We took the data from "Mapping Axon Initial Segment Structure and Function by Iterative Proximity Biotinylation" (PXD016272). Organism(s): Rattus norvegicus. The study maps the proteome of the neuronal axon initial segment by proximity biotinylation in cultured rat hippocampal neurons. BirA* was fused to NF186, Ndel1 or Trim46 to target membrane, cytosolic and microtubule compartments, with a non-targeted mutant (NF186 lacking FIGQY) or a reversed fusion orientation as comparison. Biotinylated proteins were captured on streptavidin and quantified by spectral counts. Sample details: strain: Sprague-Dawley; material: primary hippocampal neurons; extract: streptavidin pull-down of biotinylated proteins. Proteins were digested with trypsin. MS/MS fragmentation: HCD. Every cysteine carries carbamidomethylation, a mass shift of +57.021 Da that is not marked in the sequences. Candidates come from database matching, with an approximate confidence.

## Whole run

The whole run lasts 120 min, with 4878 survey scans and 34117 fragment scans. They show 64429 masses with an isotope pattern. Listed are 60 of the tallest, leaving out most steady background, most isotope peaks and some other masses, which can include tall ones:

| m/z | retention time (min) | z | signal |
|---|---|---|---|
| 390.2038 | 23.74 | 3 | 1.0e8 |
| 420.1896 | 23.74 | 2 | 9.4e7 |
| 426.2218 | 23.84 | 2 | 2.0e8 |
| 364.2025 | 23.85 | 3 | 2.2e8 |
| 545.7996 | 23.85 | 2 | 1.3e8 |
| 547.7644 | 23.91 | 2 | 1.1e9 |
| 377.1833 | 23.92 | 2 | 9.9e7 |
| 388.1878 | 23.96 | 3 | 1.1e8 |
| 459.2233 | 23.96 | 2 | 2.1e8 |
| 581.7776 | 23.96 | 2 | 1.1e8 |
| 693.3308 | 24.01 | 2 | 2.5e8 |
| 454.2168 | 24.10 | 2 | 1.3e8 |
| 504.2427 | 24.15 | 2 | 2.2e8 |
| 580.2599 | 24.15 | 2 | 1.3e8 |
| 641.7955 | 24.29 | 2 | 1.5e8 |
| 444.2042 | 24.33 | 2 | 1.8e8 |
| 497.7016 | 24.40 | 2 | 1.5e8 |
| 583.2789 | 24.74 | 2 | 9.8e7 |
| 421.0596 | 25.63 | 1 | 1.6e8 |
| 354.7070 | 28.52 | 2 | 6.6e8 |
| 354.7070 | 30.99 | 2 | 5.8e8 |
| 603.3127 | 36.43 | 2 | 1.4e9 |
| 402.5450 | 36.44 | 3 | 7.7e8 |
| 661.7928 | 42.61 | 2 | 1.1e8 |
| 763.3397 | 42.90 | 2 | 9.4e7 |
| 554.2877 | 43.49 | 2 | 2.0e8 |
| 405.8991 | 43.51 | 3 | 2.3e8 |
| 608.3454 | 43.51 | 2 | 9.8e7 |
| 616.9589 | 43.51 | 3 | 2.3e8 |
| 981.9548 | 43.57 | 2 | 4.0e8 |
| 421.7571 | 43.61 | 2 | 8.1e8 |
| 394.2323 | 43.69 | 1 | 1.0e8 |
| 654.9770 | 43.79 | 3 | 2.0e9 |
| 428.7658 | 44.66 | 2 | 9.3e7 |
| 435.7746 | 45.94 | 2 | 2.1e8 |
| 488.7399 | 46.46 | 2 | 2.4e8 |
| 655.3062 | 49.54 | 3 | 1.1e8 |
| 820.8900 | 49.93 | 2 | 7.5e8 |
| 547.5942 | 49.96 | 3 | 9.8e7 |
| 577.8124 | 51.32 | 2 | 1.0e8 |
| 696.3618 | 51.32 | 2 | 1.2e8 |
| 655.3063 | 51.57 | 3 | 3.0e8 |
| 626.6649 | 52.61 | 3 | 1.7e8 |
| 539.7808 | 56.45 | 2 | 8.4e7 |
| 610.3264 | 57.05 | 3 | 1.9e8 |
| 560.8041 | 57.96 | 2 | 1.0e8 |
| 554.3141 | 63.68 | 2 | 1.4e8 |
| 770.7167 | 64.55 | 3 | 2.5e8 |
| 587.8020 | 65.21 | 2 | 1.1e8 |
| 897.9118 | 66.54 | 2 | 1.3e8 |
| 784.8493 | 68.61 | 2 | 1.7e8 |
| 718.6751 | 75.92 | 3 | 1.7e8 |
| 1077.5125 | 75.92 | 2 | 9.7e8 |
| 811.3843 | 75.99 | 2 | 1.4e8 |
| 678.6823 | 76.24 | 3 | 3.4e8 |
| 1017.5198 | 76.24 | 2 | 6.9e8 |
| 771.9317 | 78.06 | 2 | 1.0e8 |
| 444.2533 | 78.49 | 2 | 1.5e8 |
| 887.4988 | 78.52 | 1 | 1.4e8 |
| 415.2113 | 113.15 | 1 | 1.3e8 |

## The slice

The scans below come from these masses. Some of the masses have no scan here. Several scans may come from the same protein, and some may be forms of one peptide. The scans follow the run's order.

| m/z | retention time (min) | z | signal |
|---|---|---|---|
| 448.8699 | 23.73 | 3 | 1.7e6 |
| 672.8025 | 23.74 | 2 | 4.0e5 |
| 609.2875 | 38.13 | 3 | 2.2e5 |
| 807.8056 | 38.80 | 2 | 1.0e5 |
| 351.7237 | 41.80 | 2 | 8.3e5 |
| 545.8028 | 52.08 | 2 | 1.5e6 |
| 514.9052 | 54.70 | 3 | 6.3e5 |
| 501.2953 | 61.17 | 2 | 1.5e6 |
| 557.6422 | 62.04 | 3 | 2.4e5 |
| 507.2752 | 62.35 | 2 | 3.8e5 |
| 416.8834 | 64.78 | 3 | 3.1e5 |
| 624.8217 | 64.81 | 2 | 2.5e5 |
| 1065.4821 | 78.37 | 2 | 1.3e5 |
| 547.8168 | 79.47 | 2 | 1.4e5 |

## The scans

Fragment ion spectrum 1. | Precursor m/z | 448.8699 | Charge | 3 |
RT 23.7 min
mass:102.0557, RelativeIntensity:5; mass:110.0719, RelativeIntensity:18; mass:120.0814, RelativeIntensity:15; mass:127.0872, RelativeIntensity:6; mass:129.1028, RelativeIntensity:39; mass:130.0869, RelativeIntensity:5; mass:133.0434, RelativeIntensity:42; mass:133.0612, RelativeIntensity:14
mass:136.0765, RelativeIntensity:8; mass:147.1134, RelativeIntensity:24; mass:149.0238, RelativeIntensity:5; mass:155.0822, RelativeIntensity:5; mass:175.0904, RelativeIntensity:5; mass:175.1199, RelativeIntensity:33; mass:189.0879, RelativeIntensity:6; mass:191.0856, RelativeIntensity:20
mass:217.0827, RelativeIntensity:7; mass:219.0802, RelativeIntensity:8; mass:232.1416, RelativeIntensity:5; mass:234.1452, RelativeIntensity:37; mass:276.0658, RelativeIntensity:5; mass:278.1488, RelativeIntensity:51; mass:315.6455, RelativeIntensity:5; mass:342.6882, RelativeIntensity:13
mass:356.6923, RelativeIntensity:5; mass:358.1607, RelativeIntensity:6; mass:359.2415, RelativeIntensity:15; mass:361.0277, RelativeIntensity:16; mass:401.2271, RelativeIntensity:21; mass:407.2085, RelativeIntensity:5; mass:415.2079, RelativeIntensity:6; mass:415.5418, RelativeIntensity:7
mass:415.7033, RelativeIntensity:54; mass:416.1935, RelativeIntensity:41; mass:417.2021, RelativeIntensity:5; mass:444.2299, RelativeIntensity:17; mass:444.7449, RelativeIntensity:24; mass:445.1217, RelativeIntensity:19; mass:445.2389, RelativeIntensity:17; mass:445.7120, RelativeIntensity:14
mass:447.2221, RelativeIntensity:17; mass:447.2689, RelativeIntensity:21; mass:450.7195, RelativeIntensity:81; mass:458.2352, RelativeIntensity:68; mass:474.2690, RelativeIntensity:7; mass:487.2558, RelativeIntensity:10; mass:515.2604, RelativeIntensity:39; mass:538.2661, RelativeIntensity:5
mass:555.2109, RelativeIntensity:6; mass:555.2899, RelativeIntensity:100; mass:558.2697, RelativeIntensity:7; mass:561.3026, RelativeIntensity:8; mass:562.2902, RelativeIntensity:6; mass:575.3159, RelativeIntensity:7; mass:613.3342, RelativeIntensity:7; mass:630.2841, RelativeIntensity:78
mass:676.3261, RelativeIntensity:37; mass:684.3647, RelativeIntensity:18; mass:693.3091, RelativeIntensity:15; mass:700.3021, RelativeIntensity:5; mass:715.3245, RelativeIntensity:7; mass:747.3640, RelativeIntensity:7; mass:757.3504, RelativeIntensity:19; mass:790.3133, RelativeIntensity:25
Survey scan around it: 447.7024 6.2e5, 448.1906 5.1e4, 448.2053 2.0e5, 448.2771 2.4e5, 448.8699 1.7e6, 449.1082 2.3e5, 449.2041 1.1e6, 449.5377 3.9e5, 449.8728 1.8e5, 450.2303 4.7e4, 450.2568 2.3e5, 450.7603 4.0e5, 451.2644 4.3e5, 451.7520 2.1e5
Putative IDs: {"RGDSVDCPPEGR": "99%"}
Source protein: CACN subunit beta associated regulatory protein (Cbarp, F1MAS1)
Ion assignments:
102.06  imm(E)
133.04  imm(C(cam))
175.12  y1
232.14  y2
278.15  y5++
315.65  b6++
358.16  y6++
416.19  b4
458.24  y4
515.26  b5
538.27  y5-NH3
555.29  y5
630.28  b6
715.32  y6
790.31  b7

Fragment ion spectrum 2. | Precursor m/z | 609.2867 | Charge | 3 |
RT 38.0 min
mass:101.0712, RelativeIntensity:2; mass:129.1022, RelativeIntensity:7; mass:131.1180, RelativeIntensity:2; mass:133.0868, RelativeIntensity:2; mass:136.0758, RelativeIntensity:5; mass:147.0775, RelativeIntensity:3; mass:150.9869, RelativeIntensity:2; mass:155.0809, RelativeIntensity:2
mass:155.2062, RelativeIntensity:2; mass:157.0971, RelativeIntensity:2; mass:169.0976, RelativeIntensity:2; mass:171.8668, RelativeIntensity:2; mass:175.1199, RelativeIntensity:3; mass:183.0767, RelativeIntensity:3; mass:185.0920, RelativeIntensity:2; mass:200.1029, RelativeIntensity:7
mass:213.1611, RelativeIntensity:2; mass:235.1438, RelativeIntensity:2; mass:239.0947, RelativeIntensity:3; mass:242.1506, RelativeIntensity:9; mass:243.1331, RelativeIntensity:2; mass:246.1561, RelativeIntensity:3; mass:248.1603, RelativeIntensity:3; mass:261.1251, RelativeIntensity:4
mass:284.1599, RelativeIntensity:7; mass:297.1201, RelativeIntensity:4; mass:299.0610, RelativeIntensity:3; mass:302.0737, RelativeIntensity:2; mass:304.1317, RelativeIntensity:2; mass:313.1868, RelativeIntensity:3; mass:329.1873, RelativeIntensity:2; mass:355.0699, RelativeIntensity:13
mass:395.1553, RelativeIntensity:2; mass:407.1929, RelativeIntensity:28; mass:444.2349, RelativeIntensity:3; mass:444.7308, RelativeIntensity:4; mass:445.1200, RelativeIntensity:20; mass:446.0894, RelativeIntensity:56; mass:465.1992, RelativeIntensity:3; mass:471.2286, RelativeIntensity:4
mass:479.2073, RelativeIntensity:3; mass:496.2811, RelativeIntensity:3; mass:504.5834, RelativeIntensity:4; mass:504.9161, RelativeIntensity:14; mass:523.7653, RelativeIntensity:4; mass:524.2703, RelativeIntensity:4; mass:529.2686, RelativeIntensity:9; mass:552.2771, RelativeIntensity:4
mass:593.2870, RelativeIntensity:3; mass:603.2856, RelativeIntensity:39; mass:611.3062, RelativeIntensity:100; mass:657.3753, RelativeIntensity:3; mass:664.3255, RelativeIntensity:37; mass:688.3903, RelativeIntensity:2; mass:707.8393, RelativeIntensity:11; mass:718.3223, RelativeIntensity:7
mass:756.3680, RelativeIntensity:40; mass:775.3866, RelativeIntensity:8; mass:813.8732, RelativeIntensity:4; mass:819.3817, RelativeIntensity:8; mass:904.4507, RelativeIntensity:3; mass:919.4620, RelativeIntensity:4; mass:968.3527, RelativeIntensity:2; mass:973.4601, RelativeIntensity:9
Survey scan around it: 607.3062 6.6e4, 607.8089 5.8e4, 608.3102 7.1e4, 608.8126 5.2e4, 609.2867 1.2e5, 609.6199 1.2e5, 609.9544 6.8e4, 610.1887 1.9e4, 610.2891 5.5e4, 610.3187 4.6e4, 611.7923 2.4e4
Putative IDs: {"QADPSPNCLADKPGEAR": "99%"}
Source protein: Potassium voltage-gated channel subfamily B member 2 (Kcnb2, Q63099)
Ion assignments:
101.07  a1
175.12  y1
183.08  b2-NH3
200.10  b2
246.16  y2
297.12  b3-H2O
329.19  y6++
395.16  b4-NH3
504.58  y14+++
529.27  y5
603.29  parent-H2O+++
657.38  y6
664.33  y12++
707.84  y13++
756.37  y14++
813.87  y15++

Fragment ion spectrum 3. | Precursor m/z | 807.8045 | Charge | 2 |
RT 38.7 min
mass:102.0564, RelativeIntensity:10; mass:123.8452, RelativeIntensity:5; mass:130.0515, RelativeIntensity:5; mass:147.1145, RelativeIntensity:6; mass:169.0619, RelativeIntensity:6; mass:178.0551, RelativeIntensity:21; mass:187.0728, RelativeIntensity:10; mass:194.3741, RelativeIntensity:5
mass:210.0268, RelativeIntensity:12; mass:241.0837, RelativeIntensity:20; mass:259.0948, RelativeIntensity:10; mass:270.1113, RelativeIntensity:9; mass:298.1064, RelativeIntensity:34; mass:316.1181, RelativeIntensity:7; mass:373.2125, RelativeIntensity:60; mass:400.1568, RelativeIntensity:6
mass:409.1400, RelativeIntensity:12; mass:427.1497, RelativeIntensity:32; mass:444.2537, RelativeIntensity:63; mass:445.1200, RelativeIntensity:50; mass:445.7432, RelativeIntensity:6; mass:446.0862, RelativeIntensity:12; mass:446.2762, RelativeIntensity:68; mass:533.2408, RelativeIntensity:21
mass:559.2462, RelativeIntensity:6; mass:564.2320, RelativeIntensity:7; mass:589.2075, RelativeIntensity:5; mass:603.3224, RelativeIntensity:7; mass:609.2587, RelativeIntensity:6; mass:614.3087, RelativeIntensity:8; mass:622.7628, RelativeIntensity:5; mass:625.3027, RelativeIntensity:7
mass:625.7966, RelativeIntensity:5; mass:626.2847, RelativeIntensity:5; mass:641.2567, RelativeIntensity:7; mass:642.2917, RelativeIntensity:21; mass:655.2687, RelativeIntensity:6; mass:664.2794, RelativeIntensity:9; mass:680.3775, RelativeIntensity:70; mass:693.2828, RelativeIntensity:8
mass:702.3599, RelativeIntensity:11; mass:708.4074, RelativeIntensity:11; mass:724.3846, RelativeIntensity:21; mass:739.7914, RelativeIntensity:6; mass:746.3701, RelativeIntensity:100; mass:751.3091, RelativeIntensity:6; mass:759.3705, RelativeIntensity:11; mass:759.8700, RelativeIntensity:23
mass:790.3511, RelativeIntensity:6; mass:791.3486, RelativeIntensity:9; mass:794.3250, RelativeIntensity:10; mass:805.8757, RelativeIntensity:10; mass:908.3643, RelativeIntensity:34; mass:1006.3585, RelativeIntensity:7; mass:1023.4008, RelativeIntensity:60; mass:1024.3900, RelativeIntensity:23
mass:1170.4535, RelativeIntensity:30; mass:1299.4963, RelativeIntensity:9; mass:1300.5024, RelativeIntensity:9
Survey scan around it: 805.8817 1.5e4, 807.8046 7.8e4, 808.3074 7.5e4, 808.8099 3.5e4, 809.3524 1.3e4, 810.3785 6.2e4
Putative IDs: {"EGEEFDNTCCPEK": "99%"}
Source protein: Potassium voltage-gated channel subfamily B member 2 (Kcnb2, Q63099)
Ion assignments:
102.06  a1
147.11  y1
169.06  b2-H2O
187.07  b2
298.11  b3-H2O
316.12  b3
373.21  y3
427.15  b4-H2O
533.24  y4
641.26  y10-H2O++
693.28  y5
794.33  y6
908.36  y7
1006.36  y8-NH3
1023.40  y8
1170.45  y9
1299.50  y10
1300.50  y10 isotope

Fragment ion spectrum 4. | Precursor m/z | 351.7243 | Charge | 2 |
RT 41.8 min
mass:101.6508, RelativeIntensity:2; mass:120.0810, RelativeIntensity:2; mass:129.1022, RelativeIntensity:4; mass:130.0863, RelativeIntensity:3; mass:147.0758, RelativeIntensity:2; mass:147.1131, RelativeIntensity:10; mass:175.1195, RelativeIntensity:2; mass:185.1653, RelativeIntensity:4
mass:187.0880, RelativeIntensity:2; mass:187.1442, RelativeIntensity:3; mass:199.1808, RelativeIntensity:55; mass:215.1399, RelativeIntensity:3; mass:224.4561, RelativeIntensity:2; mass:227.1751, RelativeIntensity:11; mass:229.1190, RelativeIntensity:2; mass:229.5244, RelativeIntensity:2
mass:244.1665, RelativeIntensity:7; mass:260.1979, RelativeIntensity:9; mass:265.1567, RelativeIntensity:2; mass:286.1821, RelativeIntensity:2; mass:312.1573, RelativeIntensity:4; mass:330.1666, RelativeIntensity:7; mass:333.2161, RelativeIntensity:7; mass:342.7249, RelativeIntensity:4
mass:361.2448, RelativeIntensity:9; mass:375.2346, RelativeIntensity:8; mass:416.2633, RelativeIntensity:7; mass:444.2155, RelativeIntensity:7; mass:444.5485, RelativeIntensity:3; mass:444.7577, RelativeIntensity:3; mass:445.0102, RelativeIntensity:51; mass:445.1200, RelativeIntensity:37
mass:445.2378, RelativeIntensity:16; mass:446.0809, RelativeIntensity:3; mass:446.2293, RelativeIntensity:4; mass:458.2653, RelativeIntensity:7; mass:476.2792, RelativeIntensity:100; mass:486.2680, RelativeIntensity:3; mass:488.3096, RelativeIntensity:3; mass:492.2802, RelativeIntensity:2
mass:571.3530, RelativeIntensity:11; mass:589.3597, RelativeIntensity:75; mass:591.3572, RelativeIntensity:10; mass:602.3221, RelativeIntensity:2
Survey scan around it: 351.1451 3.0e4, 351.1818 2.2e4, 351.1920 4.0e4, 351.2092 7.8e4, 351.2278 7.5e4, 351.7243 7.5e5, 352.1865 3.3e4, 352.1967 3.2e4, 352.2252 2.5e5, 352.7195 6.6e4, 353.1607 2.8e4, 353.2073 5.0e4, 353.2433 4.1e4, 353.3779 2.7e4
Putative IDs: no peptide assigned

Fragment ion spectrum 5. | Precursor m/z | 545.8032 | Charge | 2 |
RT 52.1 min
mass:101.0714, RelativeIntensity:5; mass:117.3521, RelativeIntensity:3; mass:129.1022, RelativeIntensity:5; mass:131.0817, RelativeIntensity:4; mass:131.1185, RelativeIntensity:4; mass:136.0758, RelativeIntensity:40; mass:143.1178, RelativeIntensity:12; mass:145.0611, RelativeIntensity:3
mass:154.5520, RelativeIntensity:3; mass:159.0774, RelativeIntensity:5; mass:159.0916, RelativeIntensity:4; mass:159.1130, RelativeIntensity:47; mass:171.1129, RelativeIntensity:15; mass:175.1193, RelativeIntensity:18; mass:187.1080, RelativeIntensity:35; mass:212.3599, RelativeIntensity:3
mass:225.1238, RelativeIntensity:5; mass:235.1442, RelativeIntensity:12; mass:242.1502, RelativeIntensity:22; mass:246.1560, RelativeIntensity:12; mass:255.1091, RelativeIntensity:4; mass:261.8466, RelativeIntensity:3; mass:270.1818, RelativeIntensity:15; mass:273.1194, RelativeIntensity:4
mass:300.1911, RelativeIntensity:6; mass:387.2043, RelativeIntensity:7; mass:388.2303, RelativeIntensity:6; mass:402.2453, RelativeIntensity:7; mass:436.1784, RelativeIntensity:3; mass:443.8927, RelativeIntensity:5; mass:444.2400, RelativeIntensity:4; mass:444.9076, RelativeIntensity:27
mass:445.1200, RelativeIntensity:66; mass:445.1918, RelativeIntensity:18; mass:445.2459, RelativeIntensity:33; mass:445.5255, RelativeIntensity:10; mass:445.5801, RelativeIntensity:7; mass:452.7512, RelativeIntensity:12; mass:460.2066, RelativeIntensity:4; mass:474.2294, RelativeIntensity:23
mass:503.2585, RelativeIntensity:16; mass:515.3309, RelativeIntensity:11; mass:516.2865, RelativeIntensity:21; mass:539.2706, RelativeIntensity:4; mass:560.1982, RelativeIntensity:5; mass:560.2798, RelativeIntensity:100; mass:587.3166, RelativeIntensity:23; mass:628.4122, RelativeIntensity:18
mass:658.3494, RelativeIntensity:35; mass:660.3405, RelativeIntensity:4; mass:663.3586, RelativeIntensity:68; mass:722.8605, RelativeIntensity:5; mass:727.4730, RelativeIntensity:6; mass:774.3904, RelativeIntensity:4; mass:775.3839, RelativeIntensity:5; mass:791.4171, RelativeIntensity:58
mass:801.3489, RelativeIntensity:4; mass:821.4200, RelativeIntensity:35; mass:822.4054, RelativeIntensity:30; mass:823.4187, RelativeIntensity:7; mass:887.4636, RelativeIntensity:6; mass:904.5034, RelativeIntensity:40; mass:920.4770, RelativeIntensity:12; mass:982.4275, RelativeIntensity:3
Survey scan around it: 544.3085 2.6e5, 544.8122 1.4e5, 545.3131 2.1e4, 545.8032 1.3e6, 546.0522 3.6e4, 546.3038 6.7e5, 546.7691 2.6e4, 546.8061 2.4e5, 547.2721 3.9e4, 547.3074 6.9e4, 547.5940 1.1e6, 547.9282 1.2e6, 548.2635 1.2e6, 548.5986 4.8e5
Putative IDs: {"SVLQFQNVR": "99%"}
Source protein: Potassium voltage-gated channel subfamily B member 2 (Kcnb2, Q63099) (or a close relative)
Ion assignments:
101.07  imm(Q)
159.11  a2
175.12  y1
187.11  b2
300.19  b3
388.23  y3
444.24  y7-NH3++
452.75  y7++
516.29  y4
663.36  y5
774.39  y6-NH3
791.42  y6
904.50  y7

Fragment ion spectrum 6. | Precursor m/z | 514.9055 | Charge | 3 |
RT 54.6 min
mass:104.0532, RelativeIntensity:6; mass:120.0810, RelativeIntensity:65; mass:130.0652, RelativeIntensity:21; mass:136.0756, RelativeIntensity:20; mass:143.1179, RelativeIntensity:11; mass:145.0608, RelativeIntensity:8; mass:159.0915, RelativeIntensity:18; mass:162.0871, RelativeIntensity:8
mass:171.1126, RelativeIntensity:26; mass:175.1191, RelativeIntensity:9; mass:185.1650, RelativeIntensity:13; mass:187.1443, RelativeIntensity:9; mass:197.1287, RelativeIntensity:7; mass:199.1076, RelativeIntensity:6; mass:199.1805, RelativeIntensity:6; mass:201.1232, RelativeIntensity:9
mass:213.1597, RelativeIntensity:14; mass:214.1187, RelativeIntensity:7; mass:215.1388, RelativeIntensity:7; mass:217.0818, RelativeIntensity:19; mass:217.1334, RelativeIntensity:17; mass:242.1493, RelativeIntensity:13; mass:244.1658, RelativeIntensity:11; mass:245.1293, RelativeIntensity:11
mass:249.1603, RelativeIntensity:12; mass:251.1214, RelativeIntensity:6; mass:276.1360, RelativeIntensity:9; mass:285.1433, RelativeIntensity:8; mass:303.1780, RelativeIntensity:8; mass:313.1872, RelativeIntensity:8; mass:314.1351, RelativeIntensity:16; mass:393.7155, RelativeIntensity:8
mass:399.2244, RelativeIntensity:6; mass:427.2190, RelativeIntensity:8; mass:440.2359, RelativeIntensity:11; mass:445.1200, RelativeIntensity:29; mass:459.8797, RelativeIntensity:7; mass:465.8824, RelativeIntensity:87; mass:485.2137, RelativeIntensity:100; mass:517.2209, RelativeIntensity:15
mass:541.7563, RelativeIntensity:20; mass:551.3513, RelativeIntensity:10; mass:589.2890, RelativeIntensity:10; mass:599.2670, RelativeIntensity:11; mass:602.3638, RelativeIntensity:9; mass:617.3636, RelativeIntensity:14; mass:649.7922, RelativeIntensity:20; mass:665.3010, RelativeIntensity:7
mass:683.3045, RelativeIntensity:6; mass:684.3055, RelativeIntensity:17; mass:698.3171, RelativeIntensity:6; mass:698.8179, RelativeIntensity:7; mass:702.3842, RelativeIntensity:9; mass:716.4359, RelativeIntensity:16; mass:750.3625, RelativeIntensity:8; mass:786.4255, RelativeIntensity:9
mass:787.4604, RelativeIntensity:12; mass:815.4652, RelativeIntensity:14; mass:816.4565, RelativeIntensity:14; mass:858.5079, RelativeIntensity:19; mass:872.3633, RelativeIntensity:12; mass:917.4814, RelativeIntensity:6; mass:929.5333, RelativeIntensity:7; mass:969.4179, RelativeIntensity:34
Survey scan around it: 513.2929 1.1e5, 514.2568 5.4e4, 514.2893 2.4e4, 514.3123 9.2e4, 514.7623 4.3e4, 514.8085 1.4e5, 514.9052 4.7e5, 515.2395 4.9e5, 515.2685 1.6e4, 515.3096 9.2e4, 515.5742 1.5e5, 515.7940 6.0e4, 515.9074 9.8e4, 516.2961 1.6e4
Putative IDs: {"FPTDLPGMDEHQR": "99%"}
Source protein: Potassium voltage-gated channel subfamily B member 2 (Kcnb2, Q63099)
Ion assignments:
104.05  imm(M)
120.08  imm(F)
175.12  y1
217.13  a2
245.13  b2
276.14  y4-H2O++
285.14  y4++
303.18  y2
314.14  int. PTD
427.22  int. PTDL
440.24  y3
465.88  y12+++
485.21  y8++
541.76  y9++
599.27  y10++
649.79  y11++
684.31  y5
698.32  y12++
698.82  y12++ isotope
872.36  y7
969.42  y8

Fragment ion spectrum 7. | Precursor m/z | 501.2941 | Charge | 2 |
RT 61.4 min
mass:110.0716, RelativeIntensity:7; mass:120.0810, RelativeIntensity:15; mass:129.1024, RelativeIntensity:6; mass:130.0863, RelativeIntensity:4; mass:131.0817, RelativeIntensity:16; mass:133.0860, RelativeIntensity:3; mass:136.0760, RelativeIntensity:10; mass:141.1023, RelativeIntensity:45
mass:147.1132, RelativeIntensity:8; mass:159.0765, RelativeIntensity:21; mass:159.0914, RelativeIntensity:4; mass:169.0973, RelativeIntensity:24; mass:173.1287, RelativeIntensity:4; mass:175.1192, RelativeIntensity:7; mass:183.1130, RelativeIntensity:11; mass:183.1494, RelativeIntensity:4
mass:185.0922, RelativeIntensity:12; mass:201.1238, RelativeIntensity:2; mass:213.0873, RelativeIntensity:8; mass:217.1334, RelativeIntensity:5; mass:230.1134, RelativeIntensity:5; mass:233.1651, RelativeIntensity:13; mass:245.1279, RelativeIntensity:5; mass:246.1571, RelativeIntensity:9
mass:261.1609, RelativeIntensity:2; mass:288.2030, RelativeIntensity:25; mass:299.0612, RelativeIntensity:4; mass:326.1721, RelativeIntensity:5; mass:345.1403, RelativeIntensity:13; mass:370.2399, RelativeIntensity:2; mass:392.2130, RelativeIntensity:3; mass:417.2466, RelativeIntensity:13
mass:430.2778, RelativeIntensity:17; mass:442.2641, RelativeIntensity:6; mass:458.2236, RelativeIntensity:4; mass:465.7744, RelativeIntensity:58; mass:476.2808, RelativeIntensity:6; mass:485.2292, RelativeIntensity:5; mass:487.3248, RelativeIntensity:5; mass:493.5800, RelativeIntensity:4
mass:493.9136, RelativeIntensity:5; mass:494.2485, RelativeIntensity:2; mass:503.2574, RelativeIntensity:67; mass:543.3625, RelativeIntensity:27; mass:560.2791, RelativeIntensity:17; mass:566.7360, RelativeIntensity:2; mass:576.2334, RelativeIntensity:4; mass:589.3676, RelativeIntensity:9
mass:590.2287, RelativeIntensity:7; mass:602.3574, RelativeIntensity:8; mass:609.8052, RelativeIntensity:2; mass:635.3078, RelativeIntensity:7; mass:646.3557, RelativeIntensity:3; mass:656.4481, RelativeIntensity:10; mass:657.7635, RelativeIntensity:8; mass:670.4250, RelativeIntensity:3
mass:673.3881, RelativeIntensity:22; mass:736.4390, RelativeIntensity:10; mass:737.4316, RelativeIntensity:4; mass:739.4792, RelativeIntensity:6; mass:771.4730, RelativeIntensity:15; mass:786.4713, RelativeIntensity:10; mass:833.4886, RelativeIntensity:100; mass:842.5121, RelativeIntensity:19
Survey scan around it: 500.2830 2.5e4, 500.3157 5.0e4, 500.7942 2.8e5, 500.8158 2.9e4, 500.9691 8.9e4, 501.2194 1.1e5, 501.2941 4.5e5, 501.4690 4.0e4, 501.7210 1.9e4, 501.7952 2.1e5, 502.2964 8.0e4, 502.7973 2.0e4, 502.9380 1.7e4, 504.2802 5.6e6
Putative IDs: {"APPFLTLSR": "95%"}
Source protein: Potassium voltage-gated channel subfamily B member 2 (Kcnb2, Q63099)
Ion assignments:
120.08  imm(F)
141.10  a2
169.10  b2
175.12  y1
245.13  y2-NH3
417.25  y7++
465.77  y8++
476.28  y4
589.37  y5
736.44  y6
833.49  y7
Likely also present: SAADIIALAR, 2+, precursor 500.79. Ions: b2 159.08, b3 230.11, y2 246.16, b4 345.14, y4 430.28, b5 458.22, y5 543.36, y6 656.45, y7 771.47, y8 842.51

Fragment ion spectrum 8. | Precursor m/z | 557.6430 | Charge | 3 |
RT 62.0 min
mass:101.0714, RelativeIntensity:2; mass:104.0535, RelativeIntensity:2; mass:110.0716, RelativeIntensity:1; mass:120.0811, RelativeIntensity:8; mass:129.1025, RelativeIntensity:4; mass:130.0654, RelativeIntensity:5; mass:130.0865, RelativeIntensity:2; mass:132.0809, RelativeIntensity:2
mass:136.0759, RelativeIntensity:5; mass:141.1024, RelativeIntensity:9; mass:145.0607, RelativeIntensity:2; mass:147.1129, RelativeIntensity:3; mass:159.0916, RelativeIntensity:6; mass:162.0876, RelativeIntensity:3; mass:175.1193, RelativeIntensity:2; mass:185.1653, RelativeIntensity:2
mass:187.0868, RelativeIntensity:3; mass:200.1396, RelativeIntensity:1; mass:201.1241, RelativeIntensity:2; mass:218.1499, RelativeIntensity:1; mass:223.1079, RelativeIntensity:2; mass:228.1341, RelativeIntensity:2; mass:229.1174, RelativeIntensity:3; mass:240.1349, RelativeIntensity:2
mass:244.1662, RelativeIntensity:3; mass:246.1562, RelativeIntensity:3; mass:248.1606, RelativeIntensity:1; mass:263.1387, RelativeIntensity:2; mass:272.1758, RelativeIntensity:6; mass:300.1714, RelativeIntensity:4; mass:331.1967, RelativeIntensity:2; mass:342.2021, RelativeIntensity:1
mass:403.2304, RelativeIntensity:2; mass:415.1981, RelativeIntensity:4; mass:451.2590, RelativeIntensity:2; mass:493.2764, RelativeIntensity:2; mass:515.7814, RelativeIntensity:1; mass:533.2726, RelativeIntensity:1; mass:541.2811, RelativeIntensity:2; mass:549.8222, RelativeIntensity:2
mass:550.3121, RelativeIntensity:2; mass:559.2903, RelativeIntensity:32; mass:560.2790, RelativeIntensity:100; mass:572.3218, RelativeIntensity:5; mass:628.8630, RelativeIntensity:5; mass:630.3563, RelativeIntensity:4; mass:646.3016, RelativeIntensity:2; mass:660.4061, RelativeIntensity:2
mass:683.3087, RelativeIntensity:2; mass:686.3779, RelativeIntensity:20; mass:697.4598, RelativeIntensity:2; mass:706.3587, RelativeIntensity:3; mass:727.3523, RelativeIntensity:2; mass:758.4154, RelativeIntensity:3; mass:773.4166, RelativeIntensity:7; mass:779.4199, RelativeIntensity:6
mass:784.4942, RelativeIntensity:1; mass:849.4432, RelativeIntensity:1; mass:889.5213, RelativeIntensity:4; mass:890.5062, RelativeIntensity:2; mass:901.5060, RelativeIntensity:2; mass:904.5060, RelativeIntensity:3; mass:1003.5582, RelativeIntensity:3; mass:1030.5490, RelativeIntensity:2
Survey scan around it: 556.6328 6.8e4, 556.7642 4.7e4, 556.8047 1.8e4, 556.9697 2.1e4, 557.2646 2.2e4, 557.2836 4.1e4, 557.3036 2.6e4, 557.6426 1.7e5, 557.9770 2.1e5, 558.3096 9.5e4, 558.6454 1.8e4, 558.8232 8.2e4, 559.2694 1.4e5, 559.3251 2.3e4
Putative IDs: {"LWDLLEKPNSSVAAK": "99%"}
Source protein: Potassium voltage-gated channel subfamily B member 2 (Kcnb2, Q63099) (or a close relative)
Ion assignments:
129.10  y1-H2O
130.09  y1-NH3
147.11  y1
159.09  imm(W)
200.14  y2-H2O
201.12  y2-NH3
218.15  y2
272.18  a2
300.17  b2
342.20  int. DLL
415.20  b3
451.26  y9++
515.78  y10++
572.32  y11++
628.86  y12++
686.38  y13++
773.42  y8
779.42  y14++
901.51  y9
1030.55  y10

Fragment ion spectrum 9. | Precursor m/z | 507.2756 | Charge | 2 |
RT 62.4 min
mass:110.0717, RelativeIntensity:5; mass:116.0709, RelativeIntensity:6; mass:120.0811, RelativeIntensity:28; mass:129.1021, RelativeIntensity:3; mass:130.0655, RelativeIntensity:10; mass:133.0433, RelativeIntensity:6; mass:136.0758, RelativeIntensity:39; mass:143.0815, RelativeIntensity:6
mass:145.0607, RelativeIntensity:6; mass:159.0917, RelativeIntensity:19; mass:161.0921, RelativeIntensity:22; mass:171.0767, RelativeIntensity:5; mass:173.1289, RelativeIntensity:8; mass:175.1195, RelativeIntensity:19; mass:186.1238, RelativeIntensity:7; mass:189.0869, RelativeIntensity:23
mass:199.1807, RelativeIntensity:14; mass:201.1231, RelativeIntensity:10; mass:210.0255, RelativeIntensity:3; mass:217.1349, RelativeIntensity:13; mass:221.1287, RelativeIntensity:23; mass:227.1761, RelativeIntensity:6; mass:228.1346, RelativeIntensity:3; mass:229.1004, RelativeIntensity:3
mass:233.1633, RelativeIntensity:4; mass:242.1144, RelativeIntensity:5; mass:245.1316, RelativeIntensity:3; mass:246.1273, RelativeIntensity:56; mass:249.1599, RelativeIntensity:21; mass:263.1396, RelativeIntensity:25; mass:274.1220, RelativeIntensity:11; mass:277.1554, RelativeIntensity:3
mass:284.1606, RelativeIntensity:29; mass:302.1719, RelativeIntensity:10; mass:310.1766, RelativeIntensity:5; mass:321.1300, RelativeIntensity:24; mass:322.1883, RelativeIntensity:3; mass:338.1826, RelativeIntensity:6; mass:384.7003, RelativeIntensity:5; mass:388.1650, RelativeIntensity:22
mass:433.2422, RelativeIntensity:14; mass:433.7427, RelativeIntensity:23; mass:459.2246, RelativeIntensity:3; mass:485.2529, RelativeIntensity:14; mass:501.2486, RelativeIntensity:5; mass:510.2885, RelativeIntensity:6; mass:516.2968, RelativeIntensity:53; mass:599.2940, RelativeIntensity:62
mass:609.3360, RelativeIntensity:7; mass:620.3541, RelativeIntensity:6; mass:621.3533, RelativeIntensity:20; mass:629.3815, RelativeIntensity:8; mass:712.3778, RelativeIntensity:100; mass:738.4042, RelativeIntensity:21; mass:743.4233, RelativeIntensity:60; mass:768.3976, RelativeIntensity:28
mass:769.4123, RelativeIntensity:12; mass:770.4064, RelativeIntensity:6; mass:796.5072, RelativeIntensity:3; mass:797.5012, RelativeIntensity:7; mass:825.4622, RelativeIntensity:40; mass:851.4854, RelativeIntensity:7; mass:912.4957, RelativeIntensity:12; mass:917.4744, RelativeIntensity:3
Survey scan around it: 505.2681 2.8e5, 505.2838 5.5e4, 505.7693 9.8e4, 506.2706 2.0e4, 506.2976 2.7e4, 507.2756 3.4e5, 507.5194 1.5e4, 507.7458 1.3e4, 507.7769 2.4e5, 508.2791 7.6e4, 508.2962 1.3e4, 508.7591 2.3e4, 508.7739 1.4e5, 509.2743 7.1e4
Putative IDs: {"TSILNFYR": "99%"}
Source protein: Potassium voltage-gated channel subfamily B member 2 (Kcnb2, Q63099) (or a close relative)
Ion assignments:
120.08  imm(F)
136.08  imm(Y)
161.09  a2
171.08  b2-H2O
175.12  y1
189.09  b2
284.16  b3-H2O
302.17  b3
338.18  y2
485.25  y3
599.29  y4
712.38  y5
825.46  y6
912.50  y7

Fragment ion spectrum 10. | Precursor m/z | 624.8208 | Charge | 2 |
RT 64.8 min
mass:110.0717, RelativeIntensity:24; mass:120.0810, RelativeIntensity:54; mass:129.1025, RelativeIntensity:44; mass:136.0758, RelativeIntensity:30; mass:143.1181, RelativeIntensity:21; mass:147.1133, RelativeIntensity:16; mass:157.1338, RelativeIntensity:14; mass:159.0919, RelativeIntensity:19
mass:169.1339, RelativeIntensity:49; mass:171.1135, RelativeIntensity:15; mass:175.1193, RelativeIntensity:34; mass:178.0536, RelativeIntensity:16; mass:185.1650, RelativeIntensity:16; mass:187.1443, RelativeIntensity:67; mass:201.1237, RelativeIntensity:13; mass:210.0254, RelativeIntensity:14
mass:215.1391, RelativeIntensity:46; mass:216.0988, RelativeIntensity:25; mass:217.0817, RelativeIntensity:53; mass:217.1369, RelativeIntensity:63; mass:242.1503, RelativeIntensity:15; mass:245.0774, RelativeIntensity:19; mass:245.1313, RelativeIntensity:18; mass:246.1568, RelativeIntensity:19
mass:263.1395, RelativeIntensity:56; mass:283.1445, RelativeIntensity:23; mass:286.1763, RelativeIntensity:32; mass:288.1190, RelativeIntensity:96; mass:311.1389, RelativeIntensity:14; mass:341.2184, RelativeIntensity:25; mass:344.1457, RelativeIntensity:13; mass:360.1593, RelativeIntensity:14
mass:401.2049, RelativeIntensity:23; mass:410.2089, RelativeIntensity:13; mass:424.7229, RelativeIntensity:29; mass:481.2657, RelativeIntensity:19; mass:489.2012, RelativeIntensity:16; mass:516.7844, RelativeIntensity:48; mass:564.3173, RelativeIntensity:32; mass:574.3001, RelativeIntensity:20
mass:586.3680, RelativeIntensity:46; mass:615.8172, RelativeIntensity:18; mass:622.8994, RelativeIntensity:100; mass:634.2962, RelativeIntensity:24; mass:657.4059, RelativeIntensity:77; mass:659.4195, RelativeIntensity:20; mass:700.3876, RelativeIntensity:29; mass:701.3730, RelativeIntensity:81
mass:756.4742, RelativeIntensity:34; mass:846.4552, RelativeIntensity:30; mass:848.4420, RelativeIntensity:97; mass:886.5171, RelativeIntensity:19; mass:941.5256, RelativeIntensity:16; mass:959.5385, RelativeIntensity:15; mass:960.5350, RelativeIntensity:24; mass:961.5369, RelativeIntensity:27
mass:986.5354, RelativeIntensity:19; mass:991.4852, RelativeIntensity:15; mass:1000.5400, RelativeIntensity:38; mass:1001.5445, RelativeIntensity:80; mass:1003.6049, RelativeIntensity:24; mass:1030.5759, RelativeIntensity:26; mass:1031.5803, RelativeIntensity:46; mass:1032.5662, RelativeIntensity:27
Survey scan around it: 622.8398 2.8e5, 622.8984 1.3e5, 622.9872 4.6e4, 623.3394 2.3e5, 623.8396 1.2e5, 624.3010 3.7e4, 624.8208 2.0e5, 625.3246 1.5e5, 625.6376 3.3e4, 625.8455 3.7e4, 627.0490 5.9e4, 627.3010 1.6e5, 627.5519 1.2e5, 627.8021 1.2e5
Putative IDs: {"TDALFHEFLR": "99%"}
Source protein: CACN subunit beta associated regulatory protein (Cbarp, F1MAS1)
Ion assignments:
110.07  imm(H)
120.08  imm(F)
175.12  y1
217.08  b2
288.12  b3
401.20  b4
424.72  y6++
481.27  y7++
516.78  y8++
564.32  y4
574.30  y9++
615.82  parent-H2O++
701.37  y5
848.44  y6
961.54  y7
1032.57  y8

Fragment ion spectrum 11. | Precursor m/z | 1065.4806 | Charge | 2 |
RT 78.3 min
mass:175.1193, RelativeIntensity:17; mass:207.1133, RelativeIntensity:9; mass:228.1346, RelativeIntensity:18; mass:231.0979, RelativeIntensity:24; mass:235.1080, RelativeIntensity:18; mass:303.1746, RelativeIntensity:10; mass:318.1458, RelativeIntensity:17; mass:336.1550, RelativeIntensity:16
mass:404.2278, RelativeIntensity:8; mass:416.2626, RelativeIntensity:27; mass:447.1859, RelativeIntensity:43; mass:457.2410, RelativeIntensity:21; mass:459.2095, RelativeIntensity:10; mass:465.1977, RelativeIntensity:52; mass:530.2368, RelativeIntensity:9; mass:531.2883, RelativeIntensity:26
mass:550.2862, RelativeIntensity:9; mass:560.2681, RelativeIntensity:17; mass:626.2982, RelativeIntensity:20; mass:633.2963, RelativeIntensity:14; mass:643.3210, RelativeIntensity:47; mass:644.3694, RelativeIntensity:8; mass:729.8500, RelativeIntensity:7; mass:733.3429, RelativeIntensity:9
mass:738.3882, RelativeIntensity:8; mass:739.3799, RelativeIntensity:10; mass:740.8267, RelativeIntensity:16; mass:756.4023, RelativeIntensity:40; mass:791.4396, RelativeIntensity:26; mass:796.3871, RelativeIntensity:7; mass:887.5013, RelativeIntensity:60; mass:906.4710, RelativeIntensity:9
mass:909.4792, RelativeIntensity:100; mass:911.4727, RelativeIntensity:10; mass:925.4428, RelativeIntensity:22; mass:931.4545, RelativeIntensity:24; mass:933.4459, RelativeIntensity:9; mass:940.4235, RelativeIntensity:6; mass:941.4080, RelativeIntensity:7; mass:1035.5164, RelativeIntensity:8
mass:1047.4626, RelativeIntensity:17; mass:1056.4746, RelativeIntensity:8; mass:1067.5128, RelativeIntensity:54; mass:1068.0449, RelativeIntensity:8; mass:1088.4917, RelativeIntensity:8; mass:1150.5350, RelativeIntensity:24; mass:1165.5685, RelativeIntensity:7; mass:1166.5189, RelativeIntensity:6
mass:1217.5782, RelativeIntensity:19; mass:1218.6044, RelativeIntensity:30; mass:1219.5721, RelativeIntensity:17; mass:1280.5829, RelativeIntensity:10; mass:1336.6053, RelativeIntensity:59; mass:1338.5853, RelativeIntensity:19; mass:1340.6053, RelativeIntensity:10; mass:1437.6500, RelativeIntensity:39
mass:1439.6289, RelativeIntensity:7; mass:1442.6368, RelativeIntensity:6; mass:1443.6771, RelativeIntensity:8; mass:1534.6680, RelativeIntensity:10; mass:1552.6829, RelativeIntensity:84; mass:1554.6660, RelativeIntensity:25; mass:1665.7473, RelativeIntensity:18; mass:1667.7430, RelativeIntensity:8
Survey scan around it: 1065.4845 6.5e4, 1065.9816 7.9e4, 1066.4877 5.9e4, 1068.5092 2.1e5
Putative IDs: {"SFTEIDTGEDEDFLDLQR": "99%"}
Source protein: Potassium voltage-gated channel subfamily B member 2 (Kcnb2, Q63099)
Ion assignments:
175.12  y1
207.11  a2
231.10  int. TE
235.11  b2
303.17  y2
318.15  b3-H2O
336.16  b3
416.26  y3
447.19  b4-H2O
459.21  int. TEID
465.20  b4
531.29  y4
560.27  b5-H2O
644.37  y5
791.44  y6
906.47  y7
1035.52  y8
1056.47  parent-H2O++
1150.54  y9
1336.61  y11
1437.65  y12
1534.67  y13-H2O
1552.68  y13
1665.75  y14

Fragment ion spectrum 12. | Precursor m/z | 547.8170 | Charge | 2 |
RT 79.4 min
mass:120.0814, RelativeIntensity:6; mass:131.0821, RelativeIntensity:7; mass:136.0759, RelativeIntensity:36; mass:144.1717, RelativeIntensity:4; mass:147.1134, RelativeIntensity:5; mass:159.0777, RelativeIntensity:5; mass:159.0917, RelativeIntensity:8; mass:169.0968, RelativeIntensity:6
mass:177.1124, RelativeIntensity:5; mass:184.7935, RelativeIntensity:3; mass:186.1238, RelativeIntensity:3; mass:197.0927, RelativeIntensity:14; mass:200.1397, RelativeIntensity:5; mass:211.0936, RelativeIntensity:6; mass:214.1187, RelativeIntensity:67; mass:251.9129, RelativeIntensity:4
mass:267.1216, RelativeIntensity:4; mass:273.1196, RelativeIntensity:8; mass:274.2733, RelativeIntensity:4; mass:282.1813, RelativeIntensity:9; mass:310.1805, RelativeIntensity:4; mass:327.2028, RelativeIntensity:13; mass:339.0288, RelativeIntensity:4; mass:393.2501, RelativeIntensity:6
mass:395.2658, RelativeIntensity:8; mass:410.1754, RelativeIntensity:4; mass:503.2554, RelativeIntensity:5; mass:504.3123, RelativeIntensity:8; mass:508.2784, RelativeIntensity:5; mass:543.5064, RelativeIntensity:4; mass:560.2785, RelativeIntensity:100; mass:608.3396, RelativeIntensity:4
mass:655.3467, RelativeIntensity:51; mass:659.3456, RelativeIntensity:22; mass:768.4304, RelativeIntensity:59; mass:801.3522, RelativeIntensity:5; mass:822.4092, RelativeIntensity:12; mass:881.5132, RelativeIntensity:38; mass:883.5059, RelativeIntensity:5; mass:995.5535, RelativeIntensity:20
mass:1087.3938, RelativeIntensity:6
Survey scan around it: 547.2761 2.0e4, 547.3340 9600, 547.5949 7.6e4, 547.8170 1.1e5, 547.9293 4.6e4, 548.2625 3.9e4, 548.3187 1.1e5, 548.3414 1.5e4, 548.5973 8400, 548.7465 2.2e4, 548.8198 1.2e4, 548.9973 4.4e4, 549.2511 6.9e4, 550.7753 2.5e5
Putative IDs: {"VNILFDFVK": "99%"}
Source protein: Eukaryotic translation initiation factor 5 (Eif5, Q07205)
Ion assignments:
120.08  imm(F)
147.11  y1
186.12  a2
197.09  b2-NH3
214.12  b2
327.20  b3
393.25  y3
508.28  y4
655.35  y5
768.43  y6
881.51  y7
995.55  y8

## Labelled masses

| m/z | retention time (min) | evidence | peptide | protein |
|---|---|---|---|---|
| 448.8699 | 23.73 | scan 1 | RGDSVDCPPEGR | Cbarp |
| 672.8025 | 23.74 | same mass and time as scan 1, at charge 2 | RGDSVDCPPEGR | Cbarp |
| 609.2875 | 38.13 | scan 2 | QADPSPNCLADKPGEAR | Kcnb2 |
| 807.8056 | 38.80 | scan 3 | EGEEFDNTCCPEK | Kcnb2 |
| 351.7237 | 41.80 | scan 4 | not assigned | - |
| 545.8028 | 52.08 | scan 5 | SVLQFQNVR | Kcnb2 (or a close relative) |
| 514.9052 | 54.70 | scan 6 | FPTDLPGMDEHQR | Kcnb2 |
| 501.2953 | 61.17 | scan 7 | APPFLTLSR | Kcnb2 |
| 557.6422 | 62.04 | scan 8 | LWDLLEKPNSSVAAK | Kcnb2 (or a close relative) |
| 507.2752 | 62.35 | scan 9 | TSILNFYR | Kcnb2 (or a close relative) |
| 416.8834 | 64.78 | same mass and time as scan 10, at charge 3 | TDALFHEFLR | Cbarp |
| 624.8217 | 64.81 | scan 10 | TDALFHEFLR | Cbarp |
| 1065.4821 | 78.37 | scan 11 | SFTEIDTGEDEDFLDLQR | Kcnb2 |
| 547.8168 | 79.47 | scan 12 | VNILFDFVK | Eif5 |

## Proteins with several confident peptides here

- Scans 1 and 10: 2 peptides of CACN subunit beta associated regulatory protein (Cbarp, F1MAS1). These scans cover residues 544-553 and 609-620 of its 700 residues.
- Scans 2, 3, 5, 6, 7, 8, 9 and 11: 8 peptides of Potassium voltage-gated channel subfamily B member 2 (Kcnb2, Q63099). These scans cover residues 97-104, 163-175, 179-193, 289-297, 633-645, 648-656, 799-816 and 822-838 of its 907 residues. 3 of the peptides could also come from a close relative.